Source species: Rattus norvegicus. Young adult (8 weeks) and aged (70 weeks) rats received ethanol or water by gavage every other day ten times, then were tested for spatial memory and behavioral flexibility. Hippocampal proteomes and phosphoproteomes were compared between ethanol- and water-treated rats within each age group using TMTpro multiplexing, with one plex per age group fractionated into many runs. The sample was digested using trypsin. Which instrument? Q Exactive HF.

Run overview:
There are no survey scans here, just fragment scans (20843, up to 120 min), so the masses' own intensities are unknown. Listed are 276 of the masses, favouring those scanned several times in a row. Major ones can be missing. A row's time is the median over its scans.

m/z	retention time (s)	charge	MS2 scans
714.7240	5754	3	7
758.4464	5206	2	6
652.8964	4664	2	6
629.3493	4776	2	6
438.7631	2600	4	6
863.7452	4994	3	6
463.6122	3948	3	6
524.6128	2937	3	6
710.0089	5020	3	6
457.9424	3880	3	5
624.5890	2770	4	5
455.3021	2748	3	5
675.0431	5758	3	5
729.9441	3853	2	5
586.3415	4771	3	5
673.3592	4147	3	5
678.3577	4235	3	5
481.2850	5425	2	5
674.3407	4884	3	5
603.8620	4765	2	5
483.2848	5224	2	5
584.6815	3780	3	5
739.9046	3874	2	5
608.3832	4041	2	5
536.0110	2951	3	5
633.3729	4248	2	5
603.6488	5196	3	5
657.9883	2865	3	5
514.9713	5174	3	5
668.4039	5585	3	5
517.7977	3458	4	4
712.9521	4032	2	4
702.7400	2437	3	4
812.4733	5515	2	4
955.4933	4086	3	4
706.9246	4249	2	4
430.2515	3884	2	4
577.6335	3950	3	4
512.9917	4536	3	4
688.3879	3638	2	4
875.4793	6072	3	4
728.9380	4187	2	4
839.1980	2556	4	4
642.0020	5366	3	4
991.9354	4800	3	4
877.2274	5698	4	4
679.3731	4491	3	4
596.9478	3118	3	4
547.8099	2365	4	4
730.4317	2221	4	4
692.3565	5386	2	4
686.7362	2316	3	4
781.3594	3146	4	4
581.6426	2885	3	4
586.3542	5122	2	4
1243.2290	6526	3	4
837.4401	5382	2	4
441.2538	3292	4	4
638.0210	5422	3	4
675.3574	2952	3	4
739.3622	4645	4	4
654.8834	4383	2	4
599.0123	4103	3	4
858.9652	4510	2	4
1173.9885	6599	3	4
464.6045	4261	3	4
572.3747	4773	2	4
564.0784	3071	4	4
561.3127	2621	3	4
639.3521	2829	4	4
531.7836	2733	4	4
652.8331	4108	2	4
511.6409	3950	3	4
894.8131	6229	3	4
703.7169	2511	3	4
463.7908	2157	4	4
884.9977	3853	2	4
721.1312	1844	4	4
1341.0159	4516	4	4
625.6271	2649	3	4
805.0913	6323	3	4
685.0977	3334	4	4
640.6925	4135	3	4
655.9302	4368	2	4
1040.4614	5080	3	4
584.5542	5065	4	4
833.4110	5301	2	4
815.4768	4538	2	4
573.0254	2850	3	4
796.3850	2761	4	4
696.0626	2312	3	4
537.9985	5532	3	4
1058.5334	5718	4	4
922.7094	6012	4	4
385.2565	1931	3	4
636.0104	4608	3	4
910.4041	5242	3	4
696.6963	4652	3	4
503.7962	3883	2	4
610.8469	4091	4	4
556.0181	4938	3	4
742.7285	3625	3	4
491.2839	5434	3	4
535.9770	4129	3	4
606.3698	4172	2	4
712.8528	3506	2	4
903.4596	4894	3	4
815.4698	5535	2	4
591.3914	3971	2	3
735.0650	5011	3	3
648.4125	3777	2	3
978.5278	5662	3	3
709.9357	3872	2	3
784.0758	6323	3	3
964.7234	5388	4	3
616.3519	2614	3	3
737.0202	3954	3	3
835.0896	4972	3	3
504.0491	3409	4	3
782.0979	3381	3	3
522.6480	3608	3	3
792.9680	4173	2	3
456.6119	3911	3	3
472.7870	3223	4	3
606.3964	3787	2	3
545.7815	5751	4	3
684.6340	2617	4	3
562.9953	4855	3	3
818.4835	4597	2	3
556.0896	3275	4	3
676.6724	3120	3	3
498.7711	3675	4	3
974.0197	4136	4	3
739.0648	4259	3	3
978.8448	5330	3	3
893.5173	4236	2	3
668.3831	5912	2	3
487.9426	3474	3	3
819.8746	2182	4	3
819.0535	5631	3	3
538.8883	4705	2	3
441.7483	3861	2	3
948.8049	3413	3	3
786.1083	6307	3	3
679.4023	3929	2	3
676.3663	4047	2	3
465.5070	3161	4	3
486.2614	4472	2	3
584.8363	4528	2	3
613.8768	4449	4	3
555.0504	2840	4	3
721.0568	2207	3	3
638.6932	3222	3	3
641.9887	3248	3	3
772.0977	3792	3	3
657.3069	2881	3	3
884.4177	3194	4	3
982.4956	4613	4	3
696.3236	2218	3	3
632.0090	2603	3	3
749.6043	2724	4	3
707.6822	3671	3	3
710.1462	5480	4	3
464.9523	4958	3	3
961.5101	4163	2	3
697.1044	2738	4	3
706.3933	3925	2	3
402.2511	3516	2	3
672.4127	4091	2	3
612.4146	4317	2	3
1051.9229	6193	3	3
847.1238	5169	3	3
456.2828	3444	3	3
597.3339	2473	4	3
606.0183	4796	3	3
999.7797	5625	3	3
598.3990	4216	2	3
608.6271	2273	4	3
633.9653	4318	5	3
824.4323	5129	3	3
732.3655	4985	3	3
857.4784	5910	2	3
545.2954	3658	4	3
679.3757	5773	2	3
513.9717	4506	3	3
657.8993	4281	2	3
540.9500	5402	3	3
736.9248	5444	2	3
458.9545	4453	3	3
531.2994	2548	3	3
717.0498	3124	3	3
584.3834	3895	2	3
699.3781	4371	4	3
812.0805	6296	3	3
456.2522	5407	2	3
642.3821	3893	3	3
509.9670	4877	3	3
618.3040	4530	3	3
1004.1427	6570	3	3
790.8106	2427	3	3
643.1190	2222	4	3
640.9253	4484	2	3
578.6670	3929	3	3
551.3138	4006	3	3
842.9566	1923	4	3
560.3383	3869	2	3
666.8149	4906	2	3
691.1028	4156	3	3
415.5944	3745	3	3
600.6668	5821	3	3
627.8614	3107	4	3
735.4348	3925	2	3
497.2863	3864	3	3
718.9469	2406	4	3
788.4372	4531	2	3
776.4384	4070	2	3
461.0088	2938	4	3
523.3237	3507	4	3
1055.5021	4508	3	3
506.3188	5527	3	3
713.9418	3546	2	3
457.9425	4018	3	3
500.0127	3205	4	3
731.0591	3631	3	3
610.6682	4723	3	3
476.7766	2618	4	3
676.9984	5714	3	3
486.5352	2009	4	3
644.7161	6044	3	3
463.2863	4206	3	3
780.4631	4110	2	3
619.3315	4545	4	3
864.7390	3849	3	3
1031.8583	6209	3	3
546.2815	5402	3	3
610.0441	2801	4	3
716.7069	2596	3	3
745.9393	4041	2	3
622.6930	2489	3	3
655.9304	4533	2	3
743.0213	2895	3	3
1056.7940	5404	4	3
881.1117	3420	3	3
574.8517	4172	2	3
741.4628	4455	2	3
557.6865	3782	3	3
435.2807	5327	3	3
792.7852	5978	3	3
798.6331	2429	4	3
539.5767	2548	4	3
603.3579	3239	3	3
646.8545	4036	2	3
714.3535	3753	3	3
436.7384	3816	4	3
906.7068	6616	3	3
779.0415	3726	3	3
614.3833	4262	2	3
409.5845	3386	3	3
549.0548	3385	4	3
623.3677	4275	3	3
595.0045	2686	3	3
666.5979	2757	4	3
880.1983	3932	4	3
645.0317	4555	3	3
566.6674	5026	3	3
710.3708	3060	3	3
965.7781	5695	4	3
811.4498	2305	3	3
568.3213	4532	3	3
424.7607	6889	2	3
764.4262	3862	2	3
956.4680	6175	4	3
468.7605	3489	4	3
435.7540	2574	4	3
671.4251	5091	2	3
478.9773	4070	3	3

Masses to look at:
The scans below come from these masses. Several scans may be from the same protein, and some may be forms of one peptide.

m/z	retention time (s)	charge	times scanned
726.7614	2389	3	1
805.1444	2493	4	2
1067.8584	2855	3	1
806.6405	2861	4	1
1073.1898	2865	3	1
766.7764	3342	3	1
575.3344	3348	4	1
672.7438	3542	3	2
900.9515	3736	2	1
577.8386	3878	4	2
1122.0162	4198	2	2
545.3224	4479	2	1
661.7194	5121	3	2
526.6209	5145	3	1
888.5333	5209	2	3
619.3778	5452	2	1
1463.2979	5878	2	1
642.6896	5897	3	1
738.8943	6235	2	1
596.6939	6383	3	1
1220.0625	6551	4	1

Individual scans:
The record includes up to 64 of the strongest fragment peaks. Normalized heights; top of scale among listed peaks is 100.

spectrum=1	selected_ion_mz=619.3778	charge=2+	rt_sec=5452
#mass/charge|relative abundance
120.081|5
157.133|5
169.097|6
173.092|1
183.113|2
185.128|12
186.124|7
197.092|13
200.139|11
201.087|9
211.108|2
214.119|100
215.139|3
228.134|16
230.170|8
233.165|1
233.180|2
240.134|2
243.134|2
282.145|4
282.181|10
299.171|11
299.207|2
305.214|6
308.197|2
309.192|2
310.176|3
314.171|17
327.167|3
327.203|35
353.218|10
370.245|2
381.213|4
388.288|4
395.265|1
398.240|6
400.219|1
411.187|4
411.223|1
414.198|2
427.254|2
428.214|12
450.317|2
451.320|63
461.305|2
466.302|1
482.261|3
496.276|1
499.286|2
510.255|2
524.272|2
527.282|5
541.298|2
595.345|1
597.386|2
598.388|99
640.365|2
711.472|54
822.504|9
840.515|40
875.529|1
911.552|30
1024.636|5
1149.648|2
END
Top candidate: VNLAELFK(+304.21) [high]
From: Peroxiredoxin-5, mitochondrial (Prdx5, Q9R063)
Fragment annotation: 120.081 immonium F, 157.133 int(LA-CO), 173.092 int(AE-CO), 185.128 int(LA), 186.124 a2, 197.092 b2-NH3, 200.139 int(NL-CO), 201.087 int(AE), 214.119 b2, 215.139 int(EL-CO), 228.134 int(NL), 243.134 int(EL), 299.171 int(NLA), 299.207 a3, 305.214 intact tag, 309.192 b3-H2O, 310.176 b3-NH3, 314.171 int(LAE), 327.203 b3, 370.245 a4, 381.213 b4-NH3, 398.240 b4, 427.254 int(LAEL), 428.214 int(NLAE), 451.320 y1, 499.286 a5, 510.255 b5-NH3, 527.282 b5, 598.388 y2, 640.365 b6, 711.472 y3, 822.504 y4-H2O, 840.515 y4, 911.552 y5, 1024.636 y6

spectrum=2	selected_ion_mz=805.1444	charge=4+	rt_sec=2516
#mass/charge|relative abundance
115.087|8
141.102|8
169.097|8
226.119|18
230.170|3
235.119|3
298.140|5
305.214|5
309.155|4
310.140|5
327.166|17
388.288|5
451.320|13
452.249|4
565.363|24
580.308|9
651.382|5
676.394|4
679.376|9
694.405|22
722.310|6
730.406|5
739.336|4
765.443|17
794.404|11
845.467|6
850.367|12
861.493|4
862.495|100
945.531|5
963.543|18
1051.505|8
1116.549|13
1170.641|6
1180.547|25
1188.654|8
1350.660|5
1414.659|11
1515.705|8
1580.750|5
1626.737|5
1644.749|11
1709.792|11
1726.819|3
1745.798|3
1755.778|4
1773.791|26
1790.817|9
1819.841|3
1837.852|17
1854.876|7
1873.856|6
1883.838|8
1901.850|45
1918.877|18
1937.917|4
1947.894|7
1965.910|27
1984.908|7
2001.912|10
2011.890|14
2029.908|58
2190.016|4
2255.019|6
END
Top candidate: (+304.21)-M(+15.99)QVDQEEPHTEEQQPQTPAENK(+304.21) [high]
From: Heat shock 70 kDa protein 4 (Hspa4, O88600)
Fragment annotation: 141.102 int(PA-CO), 169.097 int(PA), 226.119 int(QP), 235.119 int(PH), 298.140 int(PAE), 305.214 intact tag, 309.155 int(PQT-H2O), 327.166 int(PQT), 451.320 y1, 452.249 b1, 565.363 y2, 580.308 b2, 651.382 a3, 676.394 y3-H2O, 679.376 b3, 694.405 y3, 722.310 int(PHTEEQ), 730.406 b4-CH4SO, 765.443 y4, 794.404 b4, 845.467 y5-NH3, 862.495 y5, 945.531 y6-H2O, 963.543 y6, 1051.505 b6, 1116.549 b7-CH4SO, 1170.641 y8-H2O, 1180.547 b7, 1188.654 y8, 1350.660 b9-CH4SO, 1414.659 b9, 1515.705 b10, 1580.750 b11-CH4SO, 1626.737 b11-H2O, 1644.749 b11, 1709.792 b12-CH4SO, 1745.798 a12, 1755.778 b12-H2O, 1773.791 b12, 1837.852 b13-CH4SO, 1873.856 a13, 1883.838 b13-H2O, 1901.850 b13, 1965.910 b14-CH4SO, 2001.912 a14, 2011.890 b14-H2O, 2029.908 b14, 2255.019 b16

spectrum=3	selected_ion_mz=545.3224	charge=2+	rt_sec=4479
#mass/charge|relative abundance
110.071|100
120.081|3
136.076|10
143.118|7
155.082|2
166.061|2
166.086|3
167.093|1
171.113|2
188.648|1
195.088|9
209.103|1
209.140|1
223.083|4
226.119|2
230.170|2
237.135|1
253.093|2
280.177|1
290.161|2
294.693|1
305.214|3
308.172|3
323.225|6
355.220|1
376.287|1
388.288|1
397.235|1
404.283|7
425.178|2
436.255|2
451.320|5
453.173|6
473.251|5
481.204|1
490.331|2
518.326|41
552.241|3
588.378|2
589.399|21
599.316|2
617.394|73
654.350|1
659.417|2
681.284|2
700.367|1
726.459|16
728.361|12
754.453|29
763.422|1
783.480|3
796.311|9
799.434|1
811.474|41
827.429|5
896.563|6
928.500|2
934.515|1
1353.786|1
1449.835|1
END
Top candidate: (+304.21)-VNVHGIF [fairly high]
From: Heat shock 70 kDa protein 4 (Hspa4, O88600)
Fragment annotation: 110.071 immonium H, 120.081 immonium F, 143.118 int(GI-CO), 166.086 y1, 167.093 int(HG-CO), 171.113 int(GI), 195.088 int(HG), 209.140 int(VH-CO), 237.135 int(VH), 305.214 intact tag, 308.172 int(HGI), 376.287 a1, 397.235 b5-H2O²⁺, 404.283 b1, 473.251 y4, 490.331 a2, 518.326 b2, 589.399 a3, 617.394 b3, 726.459 a4, 754.453 b4, 783.480 a5, 811.474 b5

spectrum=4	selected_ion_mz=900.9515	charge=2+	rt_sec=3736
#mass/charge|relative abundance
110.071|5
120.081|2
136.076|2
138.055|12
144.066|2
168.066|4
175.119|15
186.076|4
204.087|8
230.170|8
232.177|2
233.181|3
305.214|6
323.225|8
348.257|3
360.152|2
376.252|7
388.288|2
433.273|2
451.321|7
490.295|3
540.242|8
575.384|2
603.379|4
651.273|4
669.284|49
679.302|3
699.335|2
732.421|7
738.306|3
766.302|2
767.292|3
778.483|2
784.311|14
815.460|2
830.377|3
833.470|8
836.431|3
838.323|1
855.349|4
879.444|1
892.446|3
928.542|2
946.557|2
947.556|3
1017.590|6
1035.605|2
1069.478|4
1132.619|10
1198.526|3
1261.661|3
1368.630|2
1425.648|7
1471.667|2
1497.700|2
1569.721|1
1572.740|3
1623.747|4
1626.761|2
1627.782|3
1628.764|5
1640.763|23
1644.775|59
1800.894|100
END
Top candidate: (+304.21)-AGGIETIAN(+0.98)EYSDR [high]
From: Heat shock 70 kDa protein 4 (Hspa4, O88600)
Fragment annotation: 136.076 immonium Y, 175.119 y1, 305.214 intact tag, 348.257 a1, 360.152 y3-NH3, 376.252 b1, 433.273 b2, 490.295 b3, 540.242 y4, 575.384 a4, 603.379 b4, 651.273 y5-H2O, 669.284 y5, 732.421 b5, 766.302 y6-H2O, 767.292 y6-NH3, 784.311 y6, 815.460 b6-H2O, 833.470 b6, 838.323 y7-NH3, 855.349 y7, 892.446 precursor-NH3²⁺, 928.542 b7-H2O, 946.557 b7, 947.556 b7+i, 1017.590 b8, 1069.478 y9, 1132.619 b9, 1198.526 y10, 1261.661 b10, 1368.630 y12, 1425.648 y13, 1800.894 precursor

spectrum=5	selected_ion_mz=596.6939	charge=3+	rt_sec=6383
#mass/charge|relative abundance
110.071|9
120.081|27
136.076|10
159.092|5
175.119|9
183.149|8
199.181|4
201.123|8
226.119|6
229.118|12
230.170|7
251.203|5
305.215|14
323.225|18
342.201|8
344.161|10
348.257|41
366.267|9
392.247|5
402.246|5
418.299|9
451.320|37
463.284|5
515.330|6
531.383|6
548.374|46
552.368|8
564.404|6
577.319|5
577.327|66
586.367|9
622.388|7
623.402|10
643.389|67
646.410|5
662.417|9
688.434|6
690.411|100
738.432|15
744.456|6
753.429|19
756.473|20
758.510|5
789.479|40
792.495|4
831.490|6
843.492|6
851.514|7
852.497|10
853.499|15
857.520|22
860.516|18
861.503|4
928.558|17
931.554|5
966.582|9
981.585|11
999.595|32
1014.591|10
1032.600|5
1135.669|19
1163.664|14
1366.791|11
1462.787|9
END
Top candidate: (+304.21)-SANLVAATLGAILNR [high]
From: Hexokinase-1 (Hk1, P05708)
Fragment annotation: 175.119 y1, 305.215 intact tag, 392.247 b1, 402.246 y3, 463.284 b2, 515.330 y4, 577.327 b3, 586.367 y5, 643.389 y6, 662.417 a4, 690.411 b4, 756.473 y7, 789.479 b5, 843.492 b6-NH3, 857.520 y8, 860.516 b6, 928.558 y9, 931.554 b7, 981.585 y10-H2O, 999.595 y10, 1014.591 b8-H2O, 1032.600 b8

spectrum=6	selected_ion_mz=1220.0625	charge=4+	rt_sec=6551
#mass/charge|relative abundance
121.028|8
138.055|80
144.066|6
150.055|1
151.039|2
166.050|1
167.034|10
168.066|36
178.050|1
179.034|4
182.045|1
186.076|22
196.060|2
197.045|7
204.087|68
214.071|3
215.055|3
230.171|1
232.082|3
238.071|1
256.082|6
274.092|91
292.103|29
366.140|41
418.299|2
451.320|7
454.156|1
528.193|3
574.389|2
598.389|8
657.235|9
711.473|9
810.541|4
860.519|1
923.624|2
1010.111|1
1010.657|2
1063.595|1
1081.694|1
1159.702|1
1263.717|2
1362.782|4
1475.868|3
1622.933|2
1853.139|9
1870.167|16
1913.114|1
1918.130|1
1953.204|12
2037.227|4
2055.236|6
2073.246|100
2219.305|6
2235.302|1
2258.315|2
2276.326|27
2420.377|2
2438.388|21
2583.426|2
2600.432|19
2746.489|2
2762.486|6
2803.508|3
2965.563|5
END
Top candidate: (+304.21)-LGVTN(+3007.06)ASLVLFK(+304.21) [fairly high]
From: a variant or close relative of Limbic system-associated membrane protein (Lsamp, Q62813)
Fragment annotation: 138.055 oxonium HexNAc fragment, 144.066 oxonium HexNAc fragment, 168.066 oxonium HexNAc-2H2O, 186.076 oxonium HexNAc-H2O, 204.087 oxonium HexNAc, 274.092 oxonium NeuAc-H2O, 292.103 oxonium NeuAc, 366.140 oxonium HexHexNAc, 418.299 b1, 451.320 y1, 528.193 oxonium Hex2HexNAc, 574.389 b3, 598.389 y2, 657.235 oxonium HexHexNAcNeuAc, 711.473 y3, 810.541 y4, 860.519 b6, 923.624 y5, 1010.657 y6, 1081.694 y7, 1159.702 b9, 1870.167 Y0, 2073.246 Y1, 2219.305 Y1+Fuc, 2276.326 Y2, 2438.388 Y3, 2600.432 Y4, 2762.486 Y5

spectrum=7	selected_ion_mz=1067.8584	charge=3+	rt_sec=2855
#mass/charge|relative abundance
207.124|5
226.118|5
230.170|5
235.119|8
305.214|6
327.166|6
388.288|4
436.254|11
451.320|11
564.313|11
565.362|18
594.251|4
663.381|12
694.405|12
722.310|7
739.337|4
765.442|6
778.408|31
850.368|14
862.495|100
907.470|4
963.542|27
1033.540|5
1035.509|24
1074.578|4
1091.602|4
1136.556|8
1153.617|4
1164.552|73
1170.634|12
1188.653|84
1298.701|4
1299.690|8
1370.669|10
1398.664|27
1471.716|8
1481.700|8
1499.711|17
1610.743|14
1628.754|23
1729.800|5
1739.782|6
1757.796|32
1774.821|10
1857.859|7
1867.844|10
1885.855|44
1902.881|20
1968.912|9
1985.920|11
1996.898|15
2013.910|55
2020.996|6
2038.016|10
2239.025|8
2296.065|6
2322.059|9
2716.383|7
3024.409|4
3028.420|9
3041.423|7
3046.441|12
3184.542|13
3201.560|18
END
Against scan 2, the neutral mass is about 16.00 Da lighter. The peaks in common include scan 2's y1, y2, y3, y4, y5, y6 and y8. Moved by the same mass: scan 2's b1 to 436.254, b2 to 564.313, b3 to 663.381, b4 to 778.408, b6 to 1035.509.
Top candidate: (+304.21)-MQVDQEEPHTEEQQPQTPAENK(+304.21) [high]
From: Heat shock 70 kDa protein 4 (Hspa4, O88600)
Fragment annotation: 207.124 int(PH-CO), 226.118 int(QP), 235.119 int(PH), 305.214 intact tag, 327.166 int(PQT), 436.254 b1, 451.320 y1, 564.313 b2, 565.362 y2, 594.251 int(PHTEE), 663.381 b3, 694.405 y3, 722.310 int(PHTEEQ), 765.442 y4, 778.408 b4, 862.495 y5, 963.542 y6, 1035.509 b6, 1074.578 y7-NH3, 1091.602 y7, 1136.556 a7, 1164.552 b7, 1170.634 y8-H2O, 1188.653 y8, 1298.701 y9-H2O, 1299.690 y9-NH3, 1370.669 a9, 1398.664 b9, 1471.716 a10, 1481.700 b10-H2O, 1499.711 b10, 1610.743 b11-H2O, 1628.754 b11, 1729.800 a12, 1739.782 b12-H2O, 1757.796 b12, 1857.859 a13, 1867.844 b13-H2O, 1885.855 b13, 1985.920 a14, 1996.898 b14-NH3, 2013.910 b14, 2020.996 y15-NH3, 2038.016 y15, 2239.025 b16, 2322.059 b17-H2O, 3201.560 precursor

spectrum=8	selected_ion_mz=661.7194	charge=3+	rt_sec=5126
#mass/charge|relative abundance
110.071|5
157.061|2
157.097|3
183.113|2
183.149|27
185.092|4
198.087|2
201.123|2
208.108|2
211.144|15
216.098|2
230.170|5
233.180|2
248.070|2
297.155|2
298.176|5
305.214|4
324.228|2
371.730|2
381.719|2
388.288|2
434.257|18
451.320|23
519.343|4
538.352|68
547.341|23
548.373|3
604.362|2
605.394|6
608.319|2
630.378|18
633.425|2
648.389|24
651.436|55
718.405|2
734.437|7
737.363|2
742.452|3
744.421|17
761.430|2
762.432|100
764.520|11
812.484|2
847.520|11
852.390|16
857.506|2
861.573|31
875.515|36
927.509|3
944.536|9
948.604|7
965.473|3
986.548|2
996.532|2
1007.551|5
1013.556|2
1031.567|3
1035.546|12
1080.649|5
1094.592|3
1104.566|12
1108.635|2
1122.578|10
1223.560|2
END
Top candidate: (+304.21)-ELTNIC(+57.02)SPIISK(+304.21) [high]
From: Heat shock 70 kDa protein 4 (Hspa4, O88600)
Fragment annotation: 157.097 int(SP-CO), 183.113 int(IS-H2O), 183.149 int(PI-CO), 185.092 int(SP), 198.087 int(TN-H2O), 201.123 int(IS), 211.144 int(PI), 216.098 int(TN), 248.070 int(C(+57.02)S), 298.176 int(SPI), 305.214 intact tag, 324.228 int(PII), 434.257 b1, 451.320 y1, 519.343 a2, 538.352 y2, 547.341 b2, 630.378 b3-H2O, 633.425 y3-H2O, 648.389 b3, 651.436 y3, 734.437 a4, 744.421 b4-H2O, 762.432 b4, 764.520 y4, 847.520 a5, 857.506 b5-H2O, 861.573 y5, 875.515 b5, 948.604 y6, 1007.551 a6, 1035.546 b6, 1104.566 b7-H2O, 1108.635 y7, 1122.578 b7

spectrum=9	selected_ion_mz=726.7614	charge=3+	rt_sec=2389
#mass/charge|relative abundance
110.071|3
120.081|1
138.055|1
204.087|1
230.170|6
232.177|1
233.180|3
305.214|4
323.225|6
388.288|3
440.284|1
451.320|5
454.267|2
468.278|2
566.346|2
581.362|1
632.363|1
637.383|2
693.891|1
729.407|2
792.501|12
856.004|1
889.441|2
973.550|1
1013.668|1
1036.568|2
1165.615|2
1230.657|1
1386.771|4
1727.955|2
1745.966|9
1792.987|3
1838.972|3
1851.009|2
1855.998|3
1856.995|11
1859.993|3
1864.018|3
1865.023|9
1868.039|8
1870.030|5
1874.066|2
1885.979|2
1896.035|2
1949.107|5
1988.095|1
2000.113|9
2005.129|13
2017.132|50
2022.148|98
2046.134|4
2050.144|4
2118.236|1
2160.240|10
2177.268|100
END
Top candidate: (+304.21)-YLK(+304.21)EEDANRK(+304.21) [fairly high]
From: Cell adhesion molecule 2 (Cadm2, Q1WIM2)
Fragment annotation: 305.214 intact tag, 440.284 a1, 451.320 y1, 454.267 y5²⁺, 468.278 b1, 581.362 b2, 693.891 b6²⁺, 729.407 b7²⁺, 792.501 y4, 856.004 y9²⁺, 1013.668 b3, 1036.568 y6, 1165.615 y7, 1386.771 b6, 1727.955 b9

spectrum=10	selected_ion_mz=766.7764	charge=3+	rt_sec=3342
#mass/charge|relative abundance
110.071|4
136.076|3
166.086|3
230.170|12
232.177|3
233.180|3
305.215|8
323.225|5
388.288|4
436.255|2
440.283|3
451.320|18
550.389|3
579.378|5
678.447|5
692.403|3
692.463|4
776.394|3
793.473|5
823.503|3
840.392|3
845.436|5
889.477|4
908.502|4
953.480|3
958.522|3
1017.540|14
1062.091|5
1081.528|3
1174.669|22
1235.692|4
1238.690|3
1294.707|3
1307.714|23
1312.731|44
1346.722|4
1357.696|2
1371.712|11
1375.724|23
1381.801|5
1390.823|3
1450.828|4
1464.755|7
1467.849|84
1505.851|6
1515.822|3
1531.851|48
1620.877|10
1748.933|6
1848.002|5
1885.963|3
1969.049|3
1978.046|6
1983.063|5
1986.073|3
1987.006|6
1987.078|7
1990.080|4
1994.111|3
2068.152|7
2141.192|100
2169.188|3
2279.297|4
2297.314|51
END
Top candidate: (+304.21)-YFTELK(+304.21)DDQVK(+304.21) [fairly high]
From: Hexokinase-1 (Hk1, P05708)
Fragment annotation: 136.076 immonium Y, 305.215 intact tag, 440.283 a1, 451.320 y1, 550.389 y2, 678.447 y3, 793.473 y4, 845.436 b4, 908.502 y5, 958.522 b5, 1390.823 b6, 1505.851 b7, 1620.877 b8, 1748.933 b9, 1848.002 b10

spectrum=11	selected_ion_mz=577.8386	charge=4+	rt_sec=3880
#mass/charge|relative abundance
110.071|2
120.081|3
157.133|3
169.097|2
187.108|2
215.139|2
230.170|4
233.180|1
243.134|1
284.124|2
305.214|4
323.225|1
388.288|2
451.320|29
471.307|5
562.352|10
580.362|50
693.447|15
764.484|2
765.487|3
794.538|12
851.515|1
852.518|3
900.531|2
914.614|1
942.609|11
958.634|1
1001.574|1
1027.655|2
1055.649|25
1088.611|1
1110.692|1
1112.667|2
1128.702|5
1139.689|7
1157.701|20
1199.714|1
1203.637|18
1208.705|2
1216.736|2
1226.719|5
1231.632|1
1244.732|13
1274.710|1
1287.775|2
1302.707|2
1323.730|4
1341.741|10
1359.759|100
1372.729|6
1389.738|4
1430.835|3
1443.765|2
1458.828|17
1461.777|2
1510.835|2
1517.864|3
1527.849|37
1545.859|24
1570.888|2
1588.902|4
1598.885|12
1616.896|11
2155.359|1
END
Top candidate: (+304.21)-GK(+304.21)FNTSDVSAIEK(+304.21) [high]
From: Hexokinase-1 (Hk1, P05708)
Fragment annotation: 120.081 immonium F, 169.097 int(VS-H2O), 187.108 int(VS), 215.139 int(IE-CO), 243.134 int(IE), 305.214 intact tag, 451.320 y1, 471.307 b3²⁺, 562.352 y2-H2O, 580.362 y2, 693.447 y3, 764.484 y4, 794.538 b2, 851.515 y5, 1027.655 a4, 1055.649 b4, 1341.741 b7-NH3

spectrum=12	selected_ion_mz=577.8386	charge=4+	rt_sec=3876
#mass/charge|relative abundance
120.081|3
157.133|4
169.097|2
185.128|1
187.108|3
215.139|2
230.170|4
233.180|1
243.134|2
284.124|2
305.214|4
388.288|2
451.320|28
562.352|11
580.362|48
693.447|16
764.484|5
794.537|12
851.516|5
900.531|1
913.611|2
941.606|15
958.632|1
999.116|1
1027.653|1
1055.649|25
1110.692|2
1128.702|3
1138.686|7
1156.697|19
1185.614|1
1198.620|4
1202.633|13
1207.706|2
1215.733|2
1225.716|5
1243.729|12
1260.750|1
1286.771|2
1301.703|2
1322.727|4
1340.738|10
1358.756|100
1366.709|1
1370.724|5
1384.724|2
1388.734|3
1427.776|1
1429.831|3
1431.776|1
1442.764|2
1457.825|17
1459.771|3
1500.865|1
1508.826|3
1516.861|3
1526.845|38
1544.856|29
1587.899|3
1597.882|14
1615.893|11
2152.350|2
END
Same precursor as scan 11 and at about the same time. The peaks in common include scan 11's b2, b4, y1, y2, y3, y4 and y5.
Top candidate: (+304.21)-GK(+304.21)FNTSDVSAIEK(+304.21) [high]
From: Hexokinase-1 (Hk1, P05708)
Fragment annotation: 120.081 immonium F, 157.133 int(AI-CO), 169.097 int(VS-H2O), 185.128 int(AI), 187.108 int(VS), 215.139 int(IE-CO), 243.134 int(IE), 305.214 intact tag, 451.320 y1, 562.352 y2-H2O, 580.362 y2, 693.447 y3, 764.484 y4, 794.537 b2, 851.516 y5, 913.611 a3, 941.606 b3, 1027.653 a4, 1055.649 b4, 1128.702 a5, 1138.686 b5-H2O, 1156.697 b5, 1215.733 a6, 1225.716 b6-H2O, 1243.729 b6, 1340.738 b7-H2O, 1358.756 b7, 1429.831 a8, 1457.825 b8, 1516.861 a9, 1526.845 b9-H2O, 1544.856 b9, 1587.899 a10, 1597.882 b10-H2O, 1615.893 b10

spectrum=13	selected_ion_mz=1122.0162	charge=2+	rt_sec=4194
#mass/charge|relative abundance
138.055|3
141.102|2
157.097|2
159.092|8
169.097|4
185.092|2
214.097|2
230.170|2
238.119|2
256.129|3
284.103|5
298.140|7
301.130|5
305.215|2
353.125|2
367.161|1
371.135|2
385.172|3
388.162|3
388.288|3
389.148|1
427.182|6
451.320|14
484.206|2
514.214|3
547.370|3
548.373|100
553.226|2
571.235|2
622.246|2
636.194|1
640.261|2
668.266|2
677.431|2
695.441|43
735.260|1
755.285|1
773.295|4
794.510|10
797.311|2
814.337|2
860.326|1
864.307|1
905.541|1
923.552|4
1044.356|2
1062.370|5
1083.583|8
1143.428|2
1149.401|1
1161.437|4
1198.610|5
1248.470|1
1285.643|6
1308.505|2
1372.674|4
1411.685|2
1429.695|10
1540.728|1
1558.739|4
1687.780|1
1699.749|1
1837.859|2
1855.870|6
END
Top candidate: WNSPAEEGSSDC(+57.02)EVFPK(+304.21) [high]
From: Heat shock 70 kDa protein 4 (Hspa4, O88600)
Fragment annotation: 141.102 int(PA-CO), 157.097 int(SP-CO), 159.092 immonium W, 169.097 int(PA), 185.092 int(SP), 238.119 int(SPA-H2O), 256.129 int(SPA), 284.103 b2-NH3, 298.140 int(PAE), 301.130 b2, 305.215 intact tag, 371.135 b3-NH3, 385.172 int(SPAE), 388.162 b3, 389.148 int(C(+57.02)EV), 427.182 int(PAEE), 451.320 y1, 484.206 int(PAEEG), 548.373 y2, 571.235 int(PAEEGS), 668.266 b6-NH3, 677.431 y3-H2O, 695.441 y3, 794.510 y4, 797.311 b7-NH3, 814.337 b7, 905.541 y5-H2O, 923.552 y5, 1083.583 y6, 1143.428 b11-NH3, 1198.610 y7, 1285.643 y8, 1372.674 y9, 1411.685 y10-H2O, 1429.695 y10, 1540.728 y11-H2O, 1558.739 y11, 1687.780 y12, 1837.859 y14-H2O, 1855.870 y14

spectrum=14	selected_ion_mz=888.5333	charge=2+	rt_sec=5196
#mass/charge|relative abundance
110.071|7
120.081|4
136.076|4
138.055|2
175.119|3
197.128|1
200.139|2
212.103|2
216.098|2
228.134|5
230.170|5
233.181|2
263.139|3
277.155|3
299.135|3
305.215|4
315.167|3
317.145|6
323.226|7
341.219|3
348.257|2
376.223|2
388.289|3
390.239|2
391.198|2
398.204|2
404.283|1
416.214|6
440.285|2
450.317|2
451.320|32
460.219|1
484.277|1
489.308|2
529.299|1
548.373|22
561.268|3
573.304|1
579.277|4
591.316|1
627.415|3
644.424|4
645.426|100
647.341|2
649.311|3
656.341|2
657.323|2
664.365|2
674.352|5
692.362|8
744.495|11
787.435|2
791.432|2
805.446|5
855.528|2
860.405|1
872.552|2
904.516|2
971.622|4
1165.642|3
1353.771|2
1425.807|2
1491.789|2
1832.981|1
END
Top candidate: TSQVYLIVQVPPK(+304.21) [high]
From: Limbic system-associated membrane protein (Lsamp, Q62813)
Fragment annotation: 136.076 immonium Y, 197.128 int(VP), 200.139 int(QV-CO), 216.098 int(SQ), 228.134 int(QV), 263.139 int(VY), 277.155 int(YL), 299.135 b3-H2O, 305.215 intact tag, 315.167 int(SQV), 317.145 b3, 341.219 int(IVQ), 376.223 int(VYL), 390.239 int(YLI), 391.198 int(QVY), 398.204 b4-H2O, 416.214 b4, 440.285 int(IVQV), 451.320 y1, 489.308 int(VYLI), 548.373 y2, 561.268 b5-H2O, 579.277 b5, 627.415 y3-H2O, 645.426 y3, 664.365 a6, 674.352 b6-H2O, 692.362 b6, 744.495 y4, 787.435 b7-H2O, 805.446 b7, 855.528 y5-NH3, 872.552 y5, 904.516 b8, 971.622 y6

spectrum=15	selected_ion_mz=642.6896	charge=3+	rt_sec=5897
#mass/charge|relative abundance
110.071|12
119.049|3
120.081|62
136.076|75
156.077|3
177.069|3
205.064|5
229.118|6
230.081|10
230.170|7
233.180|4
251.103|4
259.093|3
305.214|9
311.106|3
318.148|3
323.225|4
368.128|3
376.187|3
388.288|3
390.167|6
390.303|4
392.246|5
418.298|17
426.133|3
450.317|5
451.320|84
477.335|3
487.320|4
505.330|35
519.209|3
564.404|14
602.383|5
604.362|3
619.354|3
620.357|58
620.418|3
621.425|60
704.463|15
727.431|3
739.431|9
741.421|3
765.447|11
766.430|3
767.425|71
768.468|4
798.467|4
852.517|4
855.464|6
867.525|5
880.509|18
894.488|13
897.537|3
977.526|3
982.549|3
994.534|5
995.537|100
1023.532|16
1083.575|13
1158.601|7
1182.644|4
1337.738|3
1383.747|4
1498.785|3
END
Top candidate: (+304.21)-ISDFLDYM(+15.99)GIK(+304.21) [high]
From: Hexokinase-1 (Hk1, P05708)
Fragment annotation: 120.081 immonium F, 136.076 immonium Y, 177.069 int(M(+15.99)G-CO), 205.064 int(M(+15.99)G), 229.118 int(LD), 305.214 intact tag, 311.106 int(YM(+15.99)), 318.148 int(M(+15.99)GI), 368.128 int(YM(+15.99)G), 376.187 int(DFL), 390.303 a1, 418.298 b1, 426.133 int(DYM(+15.99)), 451.320 y1, 477.335 a2, 487.320 b2-H2O, 505.330 b2, 564.404 y2, 620.357 b3, 621.425 y3, 704.463 y4-CH4SO, 739.431 a4, 767.425 b4, 768.468 y4, 852.517 a5, 867.525 y5-CH4SO, 880.509 b5, 977.526 b6-H2O, 982.549 y6-CH4SO, 995.537 b6, 1158.601 b7

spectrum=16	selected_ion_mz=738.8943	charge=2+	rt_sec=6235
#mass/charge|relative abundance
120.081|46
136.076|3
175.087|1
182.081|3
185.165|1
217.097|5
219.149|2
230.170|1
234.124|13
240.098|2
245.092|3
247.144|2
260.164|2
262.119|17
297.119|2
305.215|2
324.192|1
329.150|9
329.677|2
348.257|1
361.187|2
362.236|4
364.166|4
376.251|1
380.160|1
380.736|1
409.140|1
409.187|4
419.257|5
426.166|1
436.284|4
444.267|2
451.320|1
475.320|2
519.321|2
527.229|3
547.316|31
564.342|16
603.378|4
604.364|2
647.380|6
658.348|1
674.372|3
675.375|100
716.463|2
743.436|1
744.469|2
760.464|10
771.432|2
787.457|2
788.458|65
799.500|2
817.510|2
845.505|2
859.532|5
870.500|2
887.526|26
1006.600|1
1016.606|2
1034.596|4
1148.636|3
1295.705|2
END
Top candidate: (+304.21)-GGQQLVFNFY [high]
From: Ankyrin-3 (Ank3, O70511)
Fragment annotation: 120.081 immonium F, 136.076 immonium Y, 182.081 y1, 219.149 int(VF-CO), 234.124 int(FN-CO), 247.144 int(VF), 262.119 int(FN), 305.215 intact tag, 329.150 y2, 361.187 int(VFN), 362.236 b1, 409.187 int(FNF), 419.257 b2, 426.166 y3-NH3, 519.321 a3, 547.316 b3, 647.380 a4, 658.348 b4-NH3, 675.375 b4, 760.464 a5, 771.432 b5-NH3, 788.458 b5, 859.532 a6, 870.500 b6-NH3, 887.526 b6, 1006.600 a7, 1034.596 b7, 1148.636 b8, 1295.705 b9

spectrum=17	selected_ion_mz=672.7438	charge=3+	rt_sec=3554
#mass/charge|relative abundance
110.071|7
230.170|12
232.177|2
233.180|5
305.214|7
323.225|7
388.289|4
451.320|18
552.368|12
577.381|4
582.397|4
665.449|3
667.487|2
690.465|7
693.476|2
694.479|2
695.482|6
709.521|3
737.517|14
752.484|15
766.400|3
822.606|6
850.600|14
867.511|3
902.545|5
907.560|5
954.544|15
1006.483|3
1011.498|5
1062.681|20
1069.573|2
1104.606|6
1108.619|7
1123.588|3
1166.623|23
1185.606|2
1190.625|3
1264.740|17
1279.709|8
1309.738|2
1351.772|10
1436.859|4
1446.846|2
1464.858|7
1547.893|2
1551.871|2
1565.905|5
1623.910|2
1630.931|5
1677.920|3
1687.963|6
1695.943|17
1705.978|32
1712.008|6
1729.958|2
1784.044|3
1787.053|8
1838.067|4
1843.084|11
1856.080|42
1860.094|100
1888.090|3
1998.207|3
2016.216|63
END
Top candidate: (+304.21)-K(+304.21)LPDSN(+0.98)SLTK(+304.21) [high]
From: Ankyrin-3 (Ank3, O70511)
Fragment annotation: 305.214 intact tag, 451.320 y1, 552.368 y2, 665.449 y3, 709.521 a1, 737.517 b1, 752.484 y4, 822.606 a2, 850.600 b2, 867.511 y5, 954.544 y6, 1062.681 b4, 1069.573 y7, 1166.623 y8, 1264.740 b6, 1279.709 y9, 1351.772 b7, 1436.859 a8, 1446.846 b8-H2O, 1464.858 b8, 1547.893 b9-H2O, 1565.905 b9, 2016.216 precursor

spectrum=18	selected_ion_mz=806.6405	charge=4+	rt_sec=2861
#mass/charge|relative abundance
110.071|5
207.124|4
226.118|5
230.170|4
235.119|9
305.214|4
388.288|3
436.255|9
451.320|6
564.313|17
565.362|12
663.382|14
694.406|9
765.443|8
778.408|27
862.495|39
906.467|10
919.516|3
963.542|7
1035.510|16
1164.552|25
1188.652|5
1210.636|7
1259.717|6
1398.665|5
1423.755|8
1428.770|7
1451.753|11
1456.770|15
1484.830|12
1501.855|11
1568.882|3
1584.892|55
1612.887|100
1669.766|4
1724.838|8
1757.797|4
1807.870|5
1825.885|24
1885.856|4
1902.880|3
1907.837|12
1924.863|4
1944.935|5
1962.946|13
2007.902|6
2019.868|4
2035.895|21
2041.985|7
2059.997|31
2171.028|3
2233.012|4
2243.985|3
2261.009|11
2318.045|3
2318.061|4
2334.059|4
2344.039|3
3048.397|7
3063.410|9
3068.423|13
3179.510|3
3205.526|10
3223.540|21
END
Compared with scan 7, the neutral mass is about 21.98 Da heavier. The peaks in common include scan 7's b9, y1, y2, y3, y4, y5, y6 and y8. Shifted by that mass: scan 7's b13 to 1907.837, b14 to 2035.895, b16 to 2261.009, y15 to 2059.997.
Top candidate: (+304.21)-MQVDQEEPHTEEQQPQTPAENK(+304.21) with a sodium ion in place of a proton (+21.982 Da); the site is not settled [fairly high]
From: Heat shock 70 kDa protein 4 (Hspa4, O88600)
Fragment annotation: 110.071 immonium H, 207.124 int(PH-CO), 226.118 int(QP), 235.119 int(PH), 305.214 intact tag, 436.255 b1, 451.320 y1, 564.313 b2, 565.362 y2, 663.382 b3, 694.406 y3, 765.443 y4, 778.408 b4, 862.495 y5, 906.467 b5, 963.542 y6, 1035.510 b6, 1164.552 b7, 1188.652 y8, 1398.665 b9, 1724.838 y12, 1807.870 y13-H2O, 1825.885 y13, 1907.837 b13, 1944.935 y14-H2O, 1962.946 y14, 2007.902 a14, 2035.895 b14, 2041.985 y15-H2O, 2059.997 y15, 2171.028 y16-H2O, 2233.012 a16, 2243.985 b16-NH3, 2261.009 b16, 2344.039 b17-H2O, 3223.540 precursor

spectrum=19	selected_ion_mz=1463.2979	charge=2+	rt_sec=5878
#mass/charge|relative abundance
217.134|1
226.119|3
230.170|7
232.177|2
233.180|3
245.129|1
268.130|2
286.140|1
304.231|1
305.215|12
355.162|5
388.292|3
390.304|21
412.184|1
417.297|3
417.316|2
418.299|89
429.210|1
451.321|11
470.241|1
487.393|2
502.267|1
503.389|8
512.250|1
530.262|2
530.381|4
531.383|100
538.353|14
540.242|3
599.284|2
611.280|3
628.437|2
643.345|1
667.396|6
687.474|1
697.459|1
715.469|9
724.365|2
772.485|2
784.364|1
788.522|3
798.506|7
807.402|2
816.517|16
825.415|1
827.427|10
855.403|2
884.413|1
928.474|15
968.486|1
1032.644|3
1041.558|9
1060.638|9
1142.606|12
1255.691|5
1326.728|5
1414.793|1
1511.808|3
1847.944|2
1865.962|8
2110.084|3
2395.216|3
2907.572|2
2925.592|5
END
Top candidate: (+304.21)-IIPSTPFPQEGQALTLTC(+57.02)ESK(+304.21) [high]
From: Cell adhesion molecule 2 (Cadm2, Q1WIM2)
Fragment annotation: 217.134 int(PF-CO), 226.119 int(PQ), 245.129 int(PF), 268.130 int(PST-H2O), 286.140 int(PST), 305.215 intact tag, 355.162 int(PQE), 390.304 a1, 412.184 int(PQEG), 418.299 b1, 451.321 y1, 470.241 int(PFPQ), 503.389 a2, 530.262 int(PSTPF), 531.383 b2, 538.353 y2, 540.242 int(PQEGQ), 599.284 int(PFPQE), 611.280 int(PQEGQA), 628.437 b3, 667.396 y3, 687.474 a4, 697.459 b4-H2O, 715.469 b4, 788.522 a5, 798.506 b5-H2O, 816.517 b5, 827.427 y4, 928.474 y5, 1032.644 a7, 1041.558 y6, 1060.638 b7, 1142.606 y7, 1255.691 y8, 1326.728 y9, 1414.793 b10, 1511.808 y11, 1847.944 y14-H2O, 1865.962 y14, 2110.084 y16, 2395.216 y19, 2925.592 precursor

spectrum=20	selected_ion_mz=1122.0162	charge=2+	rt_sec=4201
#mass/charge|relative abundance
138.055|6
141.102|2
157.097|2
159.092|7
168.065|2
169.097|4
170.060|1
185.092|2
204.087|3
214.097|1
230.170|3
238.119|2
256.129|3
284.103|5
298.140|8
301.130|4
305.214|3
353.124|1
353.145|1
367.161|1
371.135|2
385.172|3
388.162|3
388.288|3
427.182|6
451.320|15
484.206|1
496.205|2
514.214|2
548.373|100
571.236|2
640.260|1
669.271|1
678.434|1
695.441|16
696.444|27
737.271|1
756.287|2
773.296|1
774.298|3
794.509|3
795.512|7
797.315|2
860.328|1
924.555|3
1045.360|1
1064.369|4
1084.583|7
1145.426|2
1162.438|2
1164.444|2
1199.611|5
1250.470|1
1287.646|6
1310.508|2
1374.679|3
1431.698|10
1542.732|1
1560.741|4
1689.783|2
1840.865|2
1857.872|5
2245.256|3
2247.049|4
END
The same precursor as scan 13 and at about the same time. Recurring here: scan 13's b2, b3, y1, y2, y3 and y4.
Top candidate: WNSPAEEGSSDC(+57.02)EVFPK(+304.21) [fairly high]
From: Heat shock 70 kDa protein 4 (Hspa4, O88600)
Fragment annotation: 141.102 int(PA-CO), 157.097 int(SP-CO), 159.092 immonium W, 169.097 int(PA), 185.092 int(SP), 238.119 int(SPA-H2O), 256.129 int(SPA), 284.103 b2-NH3, 298.140 int(PAE), 301.130 b2, 305.214 intact tag, 371.135 b3-NH3, 385.172 int(SPAE), 388.162 b3, 427.182 int(PAEE), 451.320 y1, 484.206 int(PAEEG), 548.373 y2, 571.236 int(PAEEGS), 695.441 y3, 794.509 y4, 797.315 b7-NH3

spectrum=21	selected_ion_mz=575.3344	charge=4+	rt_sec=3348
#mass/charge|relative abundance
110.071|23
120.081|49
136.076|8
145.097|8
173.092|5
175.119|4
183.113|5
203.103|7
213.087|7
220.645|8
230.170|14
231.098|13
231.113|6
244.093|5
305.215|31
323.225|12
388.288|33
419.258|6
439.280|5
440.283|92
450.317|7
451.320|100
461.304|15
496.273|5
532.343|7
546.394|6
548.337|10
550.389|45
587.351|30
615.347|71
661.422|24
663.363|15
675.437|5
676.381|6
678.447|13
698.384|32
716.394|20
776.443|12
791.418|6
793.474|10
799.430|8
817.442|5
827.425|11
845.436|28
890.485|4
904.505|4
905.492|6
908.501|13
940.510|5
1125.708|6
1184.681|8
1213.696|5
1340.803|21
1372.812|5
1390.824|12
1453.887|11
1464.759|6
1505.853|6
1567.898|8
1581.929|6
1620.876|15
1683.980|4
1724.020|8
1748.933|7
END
Same neutral mass as scan 10, in a different charge state and at about the same time. Shared peaks include scan 10's b7, b8, b9, y1, y2, y3, y4 and y5.
Top candidate: (+304.21)-YFTELK(+304.21)DDQVK(+304.21) [high]
From: Hexokinase-1 (Hk1, P05708)
Fragment annotation: 120.081 immonium F, 136.076 immonium Y, 203.103 int(TE-CO), 213.087 int(TE-H2O), 231.098 int(TE), 244.093 int(DQ), 305.215 intact tag, 440.283 a1, 451.320 y1, 546.394 int(LK(+304.21)), 548.337 int(K(+304.21)D), 550.389 y2, 587.351 a2, 615.347 b2, 661.422 y3-NH3, 663.363 int(K(+304.21)DD), 675.437 int(ELK(+304.21)), 678.447 y3, 698.384 b3-H2O, 716.394 b3, 776.443 y4-NH3, 791.418 int(K(+304.21)DDQ), 793.474 y4, 817.442 a4, 827.425 b4-H2O, 845.436 b4, 890.485 y5-H2O, 908.501 y5, 940.510 b5-H2O, 1340.803 y6, 1372.812 b6-H2O, 1390.824 b6, 1453.887 y7, 1505.853 b7, 1620.876 b8, 1683.980 y9, 1748.933 b9

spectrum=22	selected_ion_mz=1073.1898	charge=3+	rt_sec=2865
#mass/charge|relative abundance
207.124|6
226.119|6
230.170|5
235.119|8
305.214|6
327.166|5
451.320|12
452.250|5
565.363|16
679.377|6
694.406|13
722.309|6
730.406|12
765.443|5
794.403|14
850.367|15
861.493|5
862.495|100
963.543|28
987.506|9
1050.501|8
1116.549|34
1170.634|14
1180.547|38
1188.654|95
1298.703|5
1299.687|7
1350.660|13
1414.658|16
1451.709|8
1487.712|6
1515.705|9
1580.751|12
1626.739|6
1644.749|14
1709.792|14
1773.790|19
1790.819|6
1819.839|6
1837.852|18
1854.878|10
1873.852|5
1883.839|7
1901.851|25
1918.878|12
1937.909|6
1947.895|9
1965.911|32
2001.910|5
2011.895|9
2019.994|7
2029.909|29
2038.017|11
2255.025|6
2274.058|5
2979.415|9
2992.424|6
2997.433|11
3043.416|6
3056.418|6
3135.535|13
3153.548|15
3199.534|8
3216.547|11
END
The same neutral mass as scan 2, in a different charge state, but 6 min later. Recurring here: that scan's b16, y1, y2, y3, y4, y5, y6 and y8.
Top candidate: (+304.21)-M(+15.99)QVDQEEPHTEEQQPQTPAENK(+304.21) [high]
From: Heat shock 70 kDa protein 4 (Hspa4, O88600)
Fragment annotation: 207.124 int(PH-CO), 226.119 int(QP), 235.119 int(PH), 305.214 intact tag, 327.166 int(PQT), 451.320 y1, 452.250 b1, 565.363 y2, 679.377 b3, 694.406 y3, 722.309 int(PHTEEQ), 730.406 b4-CH4SO, 765.443 y4, 794.403 b4, 862.495 y5, 963.543 y6, 987.506 b6-CH4SO, 1116.549 b7-CH4SO, 1170.634 y8-H2O, 1180.547 b7, 1188.654 y8, 1298.703 y9-H2O, 1299.687 y9-NH3, 1350.660 b9-CH4SO, 1414.658 b9, 1451.709 b10-CH4SO, 1487.712 a10, 1515.705 b10, 1580.751 b11-CH4SO, 1626.739 b11-H2O, 1644.749 b11, 1709.792 b12-CH4SO, 1773.790 b12, 1837.852 b13-CH4SO, 1873.852 a13, 1883.839 b13-H2O, 1901.851 b13, 1965.911 b14-CH4SO, 2001.910 a14, 2011.895 b14-H2O, 2019.994 y15-H2O, 2029.909 b14, 2038.017 y15, 2255.025 b16

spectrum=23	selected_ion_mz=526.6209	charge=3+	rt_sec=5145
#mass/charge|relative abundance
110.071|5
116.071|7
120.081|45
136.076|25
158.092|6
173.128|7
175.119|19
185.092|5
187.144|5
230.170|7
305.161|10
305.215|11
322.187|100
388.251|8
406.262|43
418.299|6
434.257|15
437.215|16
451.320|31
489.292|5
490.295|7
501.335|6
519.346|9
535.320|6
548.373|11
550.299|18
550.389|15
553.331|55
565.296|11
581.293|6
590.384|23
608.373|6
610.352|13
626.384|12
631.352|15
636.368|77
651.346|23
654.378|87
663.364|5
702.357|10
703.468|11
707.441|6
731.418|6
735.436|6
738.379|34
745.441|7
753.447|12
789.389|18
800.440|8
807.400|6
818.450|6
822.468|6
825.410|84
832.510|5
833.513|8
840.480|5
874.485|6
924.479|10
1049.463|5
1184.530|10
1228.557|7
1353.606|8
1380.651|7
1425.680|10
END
Top candidate: (+304.21)-TFTVSSTLDFR [high]
From: Cell adhesion molecule 2 (Cadm2, Q1WIM2)
Fragment annotation: 120.081 immonium F, 158.092 y1-NH3, 175.119 y1, 305.161 y2-NH3, 305.215 intact tag, 322.187 y2, 406.262 b1, 437.215 y3, 535.320 b2-H2O, 550.299 y4, 553.331 b2, 626.384 a3, 636.368 b3-H2O, 651.346 y5, 654.378 b3, 735.436 b4-H2O, 738.379 y6, 753.447 b4, 807.400 y7-H2O, 822.468 b5-H2O, 825.410 y7, 840.480 b5, 924.479 y8

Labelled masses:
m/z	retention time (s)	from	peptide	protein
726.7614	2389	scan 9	(+304.21)-YLK(+304.21)EEDANRK(+304.21)	Cadm2
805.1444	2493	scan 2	(+304.21)-M(+15.99)QVDQEEPHTEEQQPQTPAENK(+304.21)	Hspa4
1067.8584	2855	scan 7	(+304.21)-MQVDQEEPHTEEQQPQTPAENK(+304.21)	Hspa4
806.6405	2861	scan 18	(+304.21)-MQVDQEEPHTEEQQPQTPAENK(+304.21) and a sodium ion in place of a proton (+21.982 Da), position not fixed by the fragments	Hspa4
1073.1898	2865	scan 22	(+304.21)-M(+15.99)QVDQEEPHTEEQQPQTPAENK(+304.21)	Hspa4
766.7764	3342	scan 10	(+304.21)-YFTELK(+304.21)DDQVK(+304.21)	Hk1
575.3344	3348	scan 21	(+304.21)-YFTELK(+304.21)DDQVK(+304.21)	Hk1
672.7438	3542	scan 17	(+304.21)-K(+304.21)LPDSN(+0.98)SLTK(+304.21)	Ank3
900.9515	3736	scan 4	(+304.21)-AGGIETIAN(+0.98)EYSDR	Hspa4
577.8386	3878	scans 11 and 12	(+304.21)-GK(+304.21)FNTSDVSAIEK(+304.21)	Hk1
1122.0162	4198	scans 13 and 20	WNSPAEEGSSDC(+57.02)EVFPK(+304.21)	Hspa4
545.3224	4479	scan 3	(+304.21)-VNVHGIF	Hspa4
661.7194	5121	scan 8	(+304.21)-ELTNIC(+57.02)SPIISK(+304.21)	Hspa4
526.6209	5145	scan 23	(+304.21)-TFTVSSTLDFR	Cadm2
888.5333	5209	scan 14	TSQVYLIVQVPPK(+304.21)	Lsamp
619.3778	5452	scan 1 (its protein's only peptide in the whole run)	VNLAELFK(+304.21)	Prdx5 (rests on one peptide)
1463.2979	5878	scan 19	(+304.21)-IIPSTPFPQEGQALTLTC(+57.02)ESK(+304.21)	Cadm2
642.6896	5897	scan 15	(+304.21)-ISDFLDYM(+15.99)GIK(+304.21)	Hk1
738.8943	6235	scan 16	(+304.21)-GGQQLVFNFY	Ank3
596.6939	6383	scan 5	(+304.21)-SANLVAATLGAILNR	Hk1
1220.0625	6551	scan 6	(+304.21)-LGVTN(+3007.06)ASLVLFK(+304.21)	a variant or close relative of Lsamp

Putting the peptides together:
- Scans 2, 3, 4, 7, 8, 13, 18, 20 and 22: 5 peptides of Heat shock 70 kDa protein 4 (Hspa4, O88600). These scans cover residues 20-33, 406-422, 484-490, 522-543 and 774-785 of its 840 residues.
- Scans 5, 10, 11, 12, 15 and 21: 4 peptides of Hexokinase-1 (Hk1, P05708). These scans cover residues 10-20, 332-344, 382-396 and 582-592 of its 918 residues.
- Scans 6 and 14: 2 peptides of Limbic system-associated membrane protein (Lsamp, Q62813) or of its close relatives.
- Scans 9, 19 and 23: 3 peptides of Cell adhesion molecule 2 (Cadm2, Q1WIM2). These scans cover residues 171-191 and 231-251 of its 435 residues.
- Scans 16 and 17: 2 peptides of Ankyrin-3 (Ank3, O70511). These scans cover residues 1387-1396 and 1838-1847 of its 2622 residues.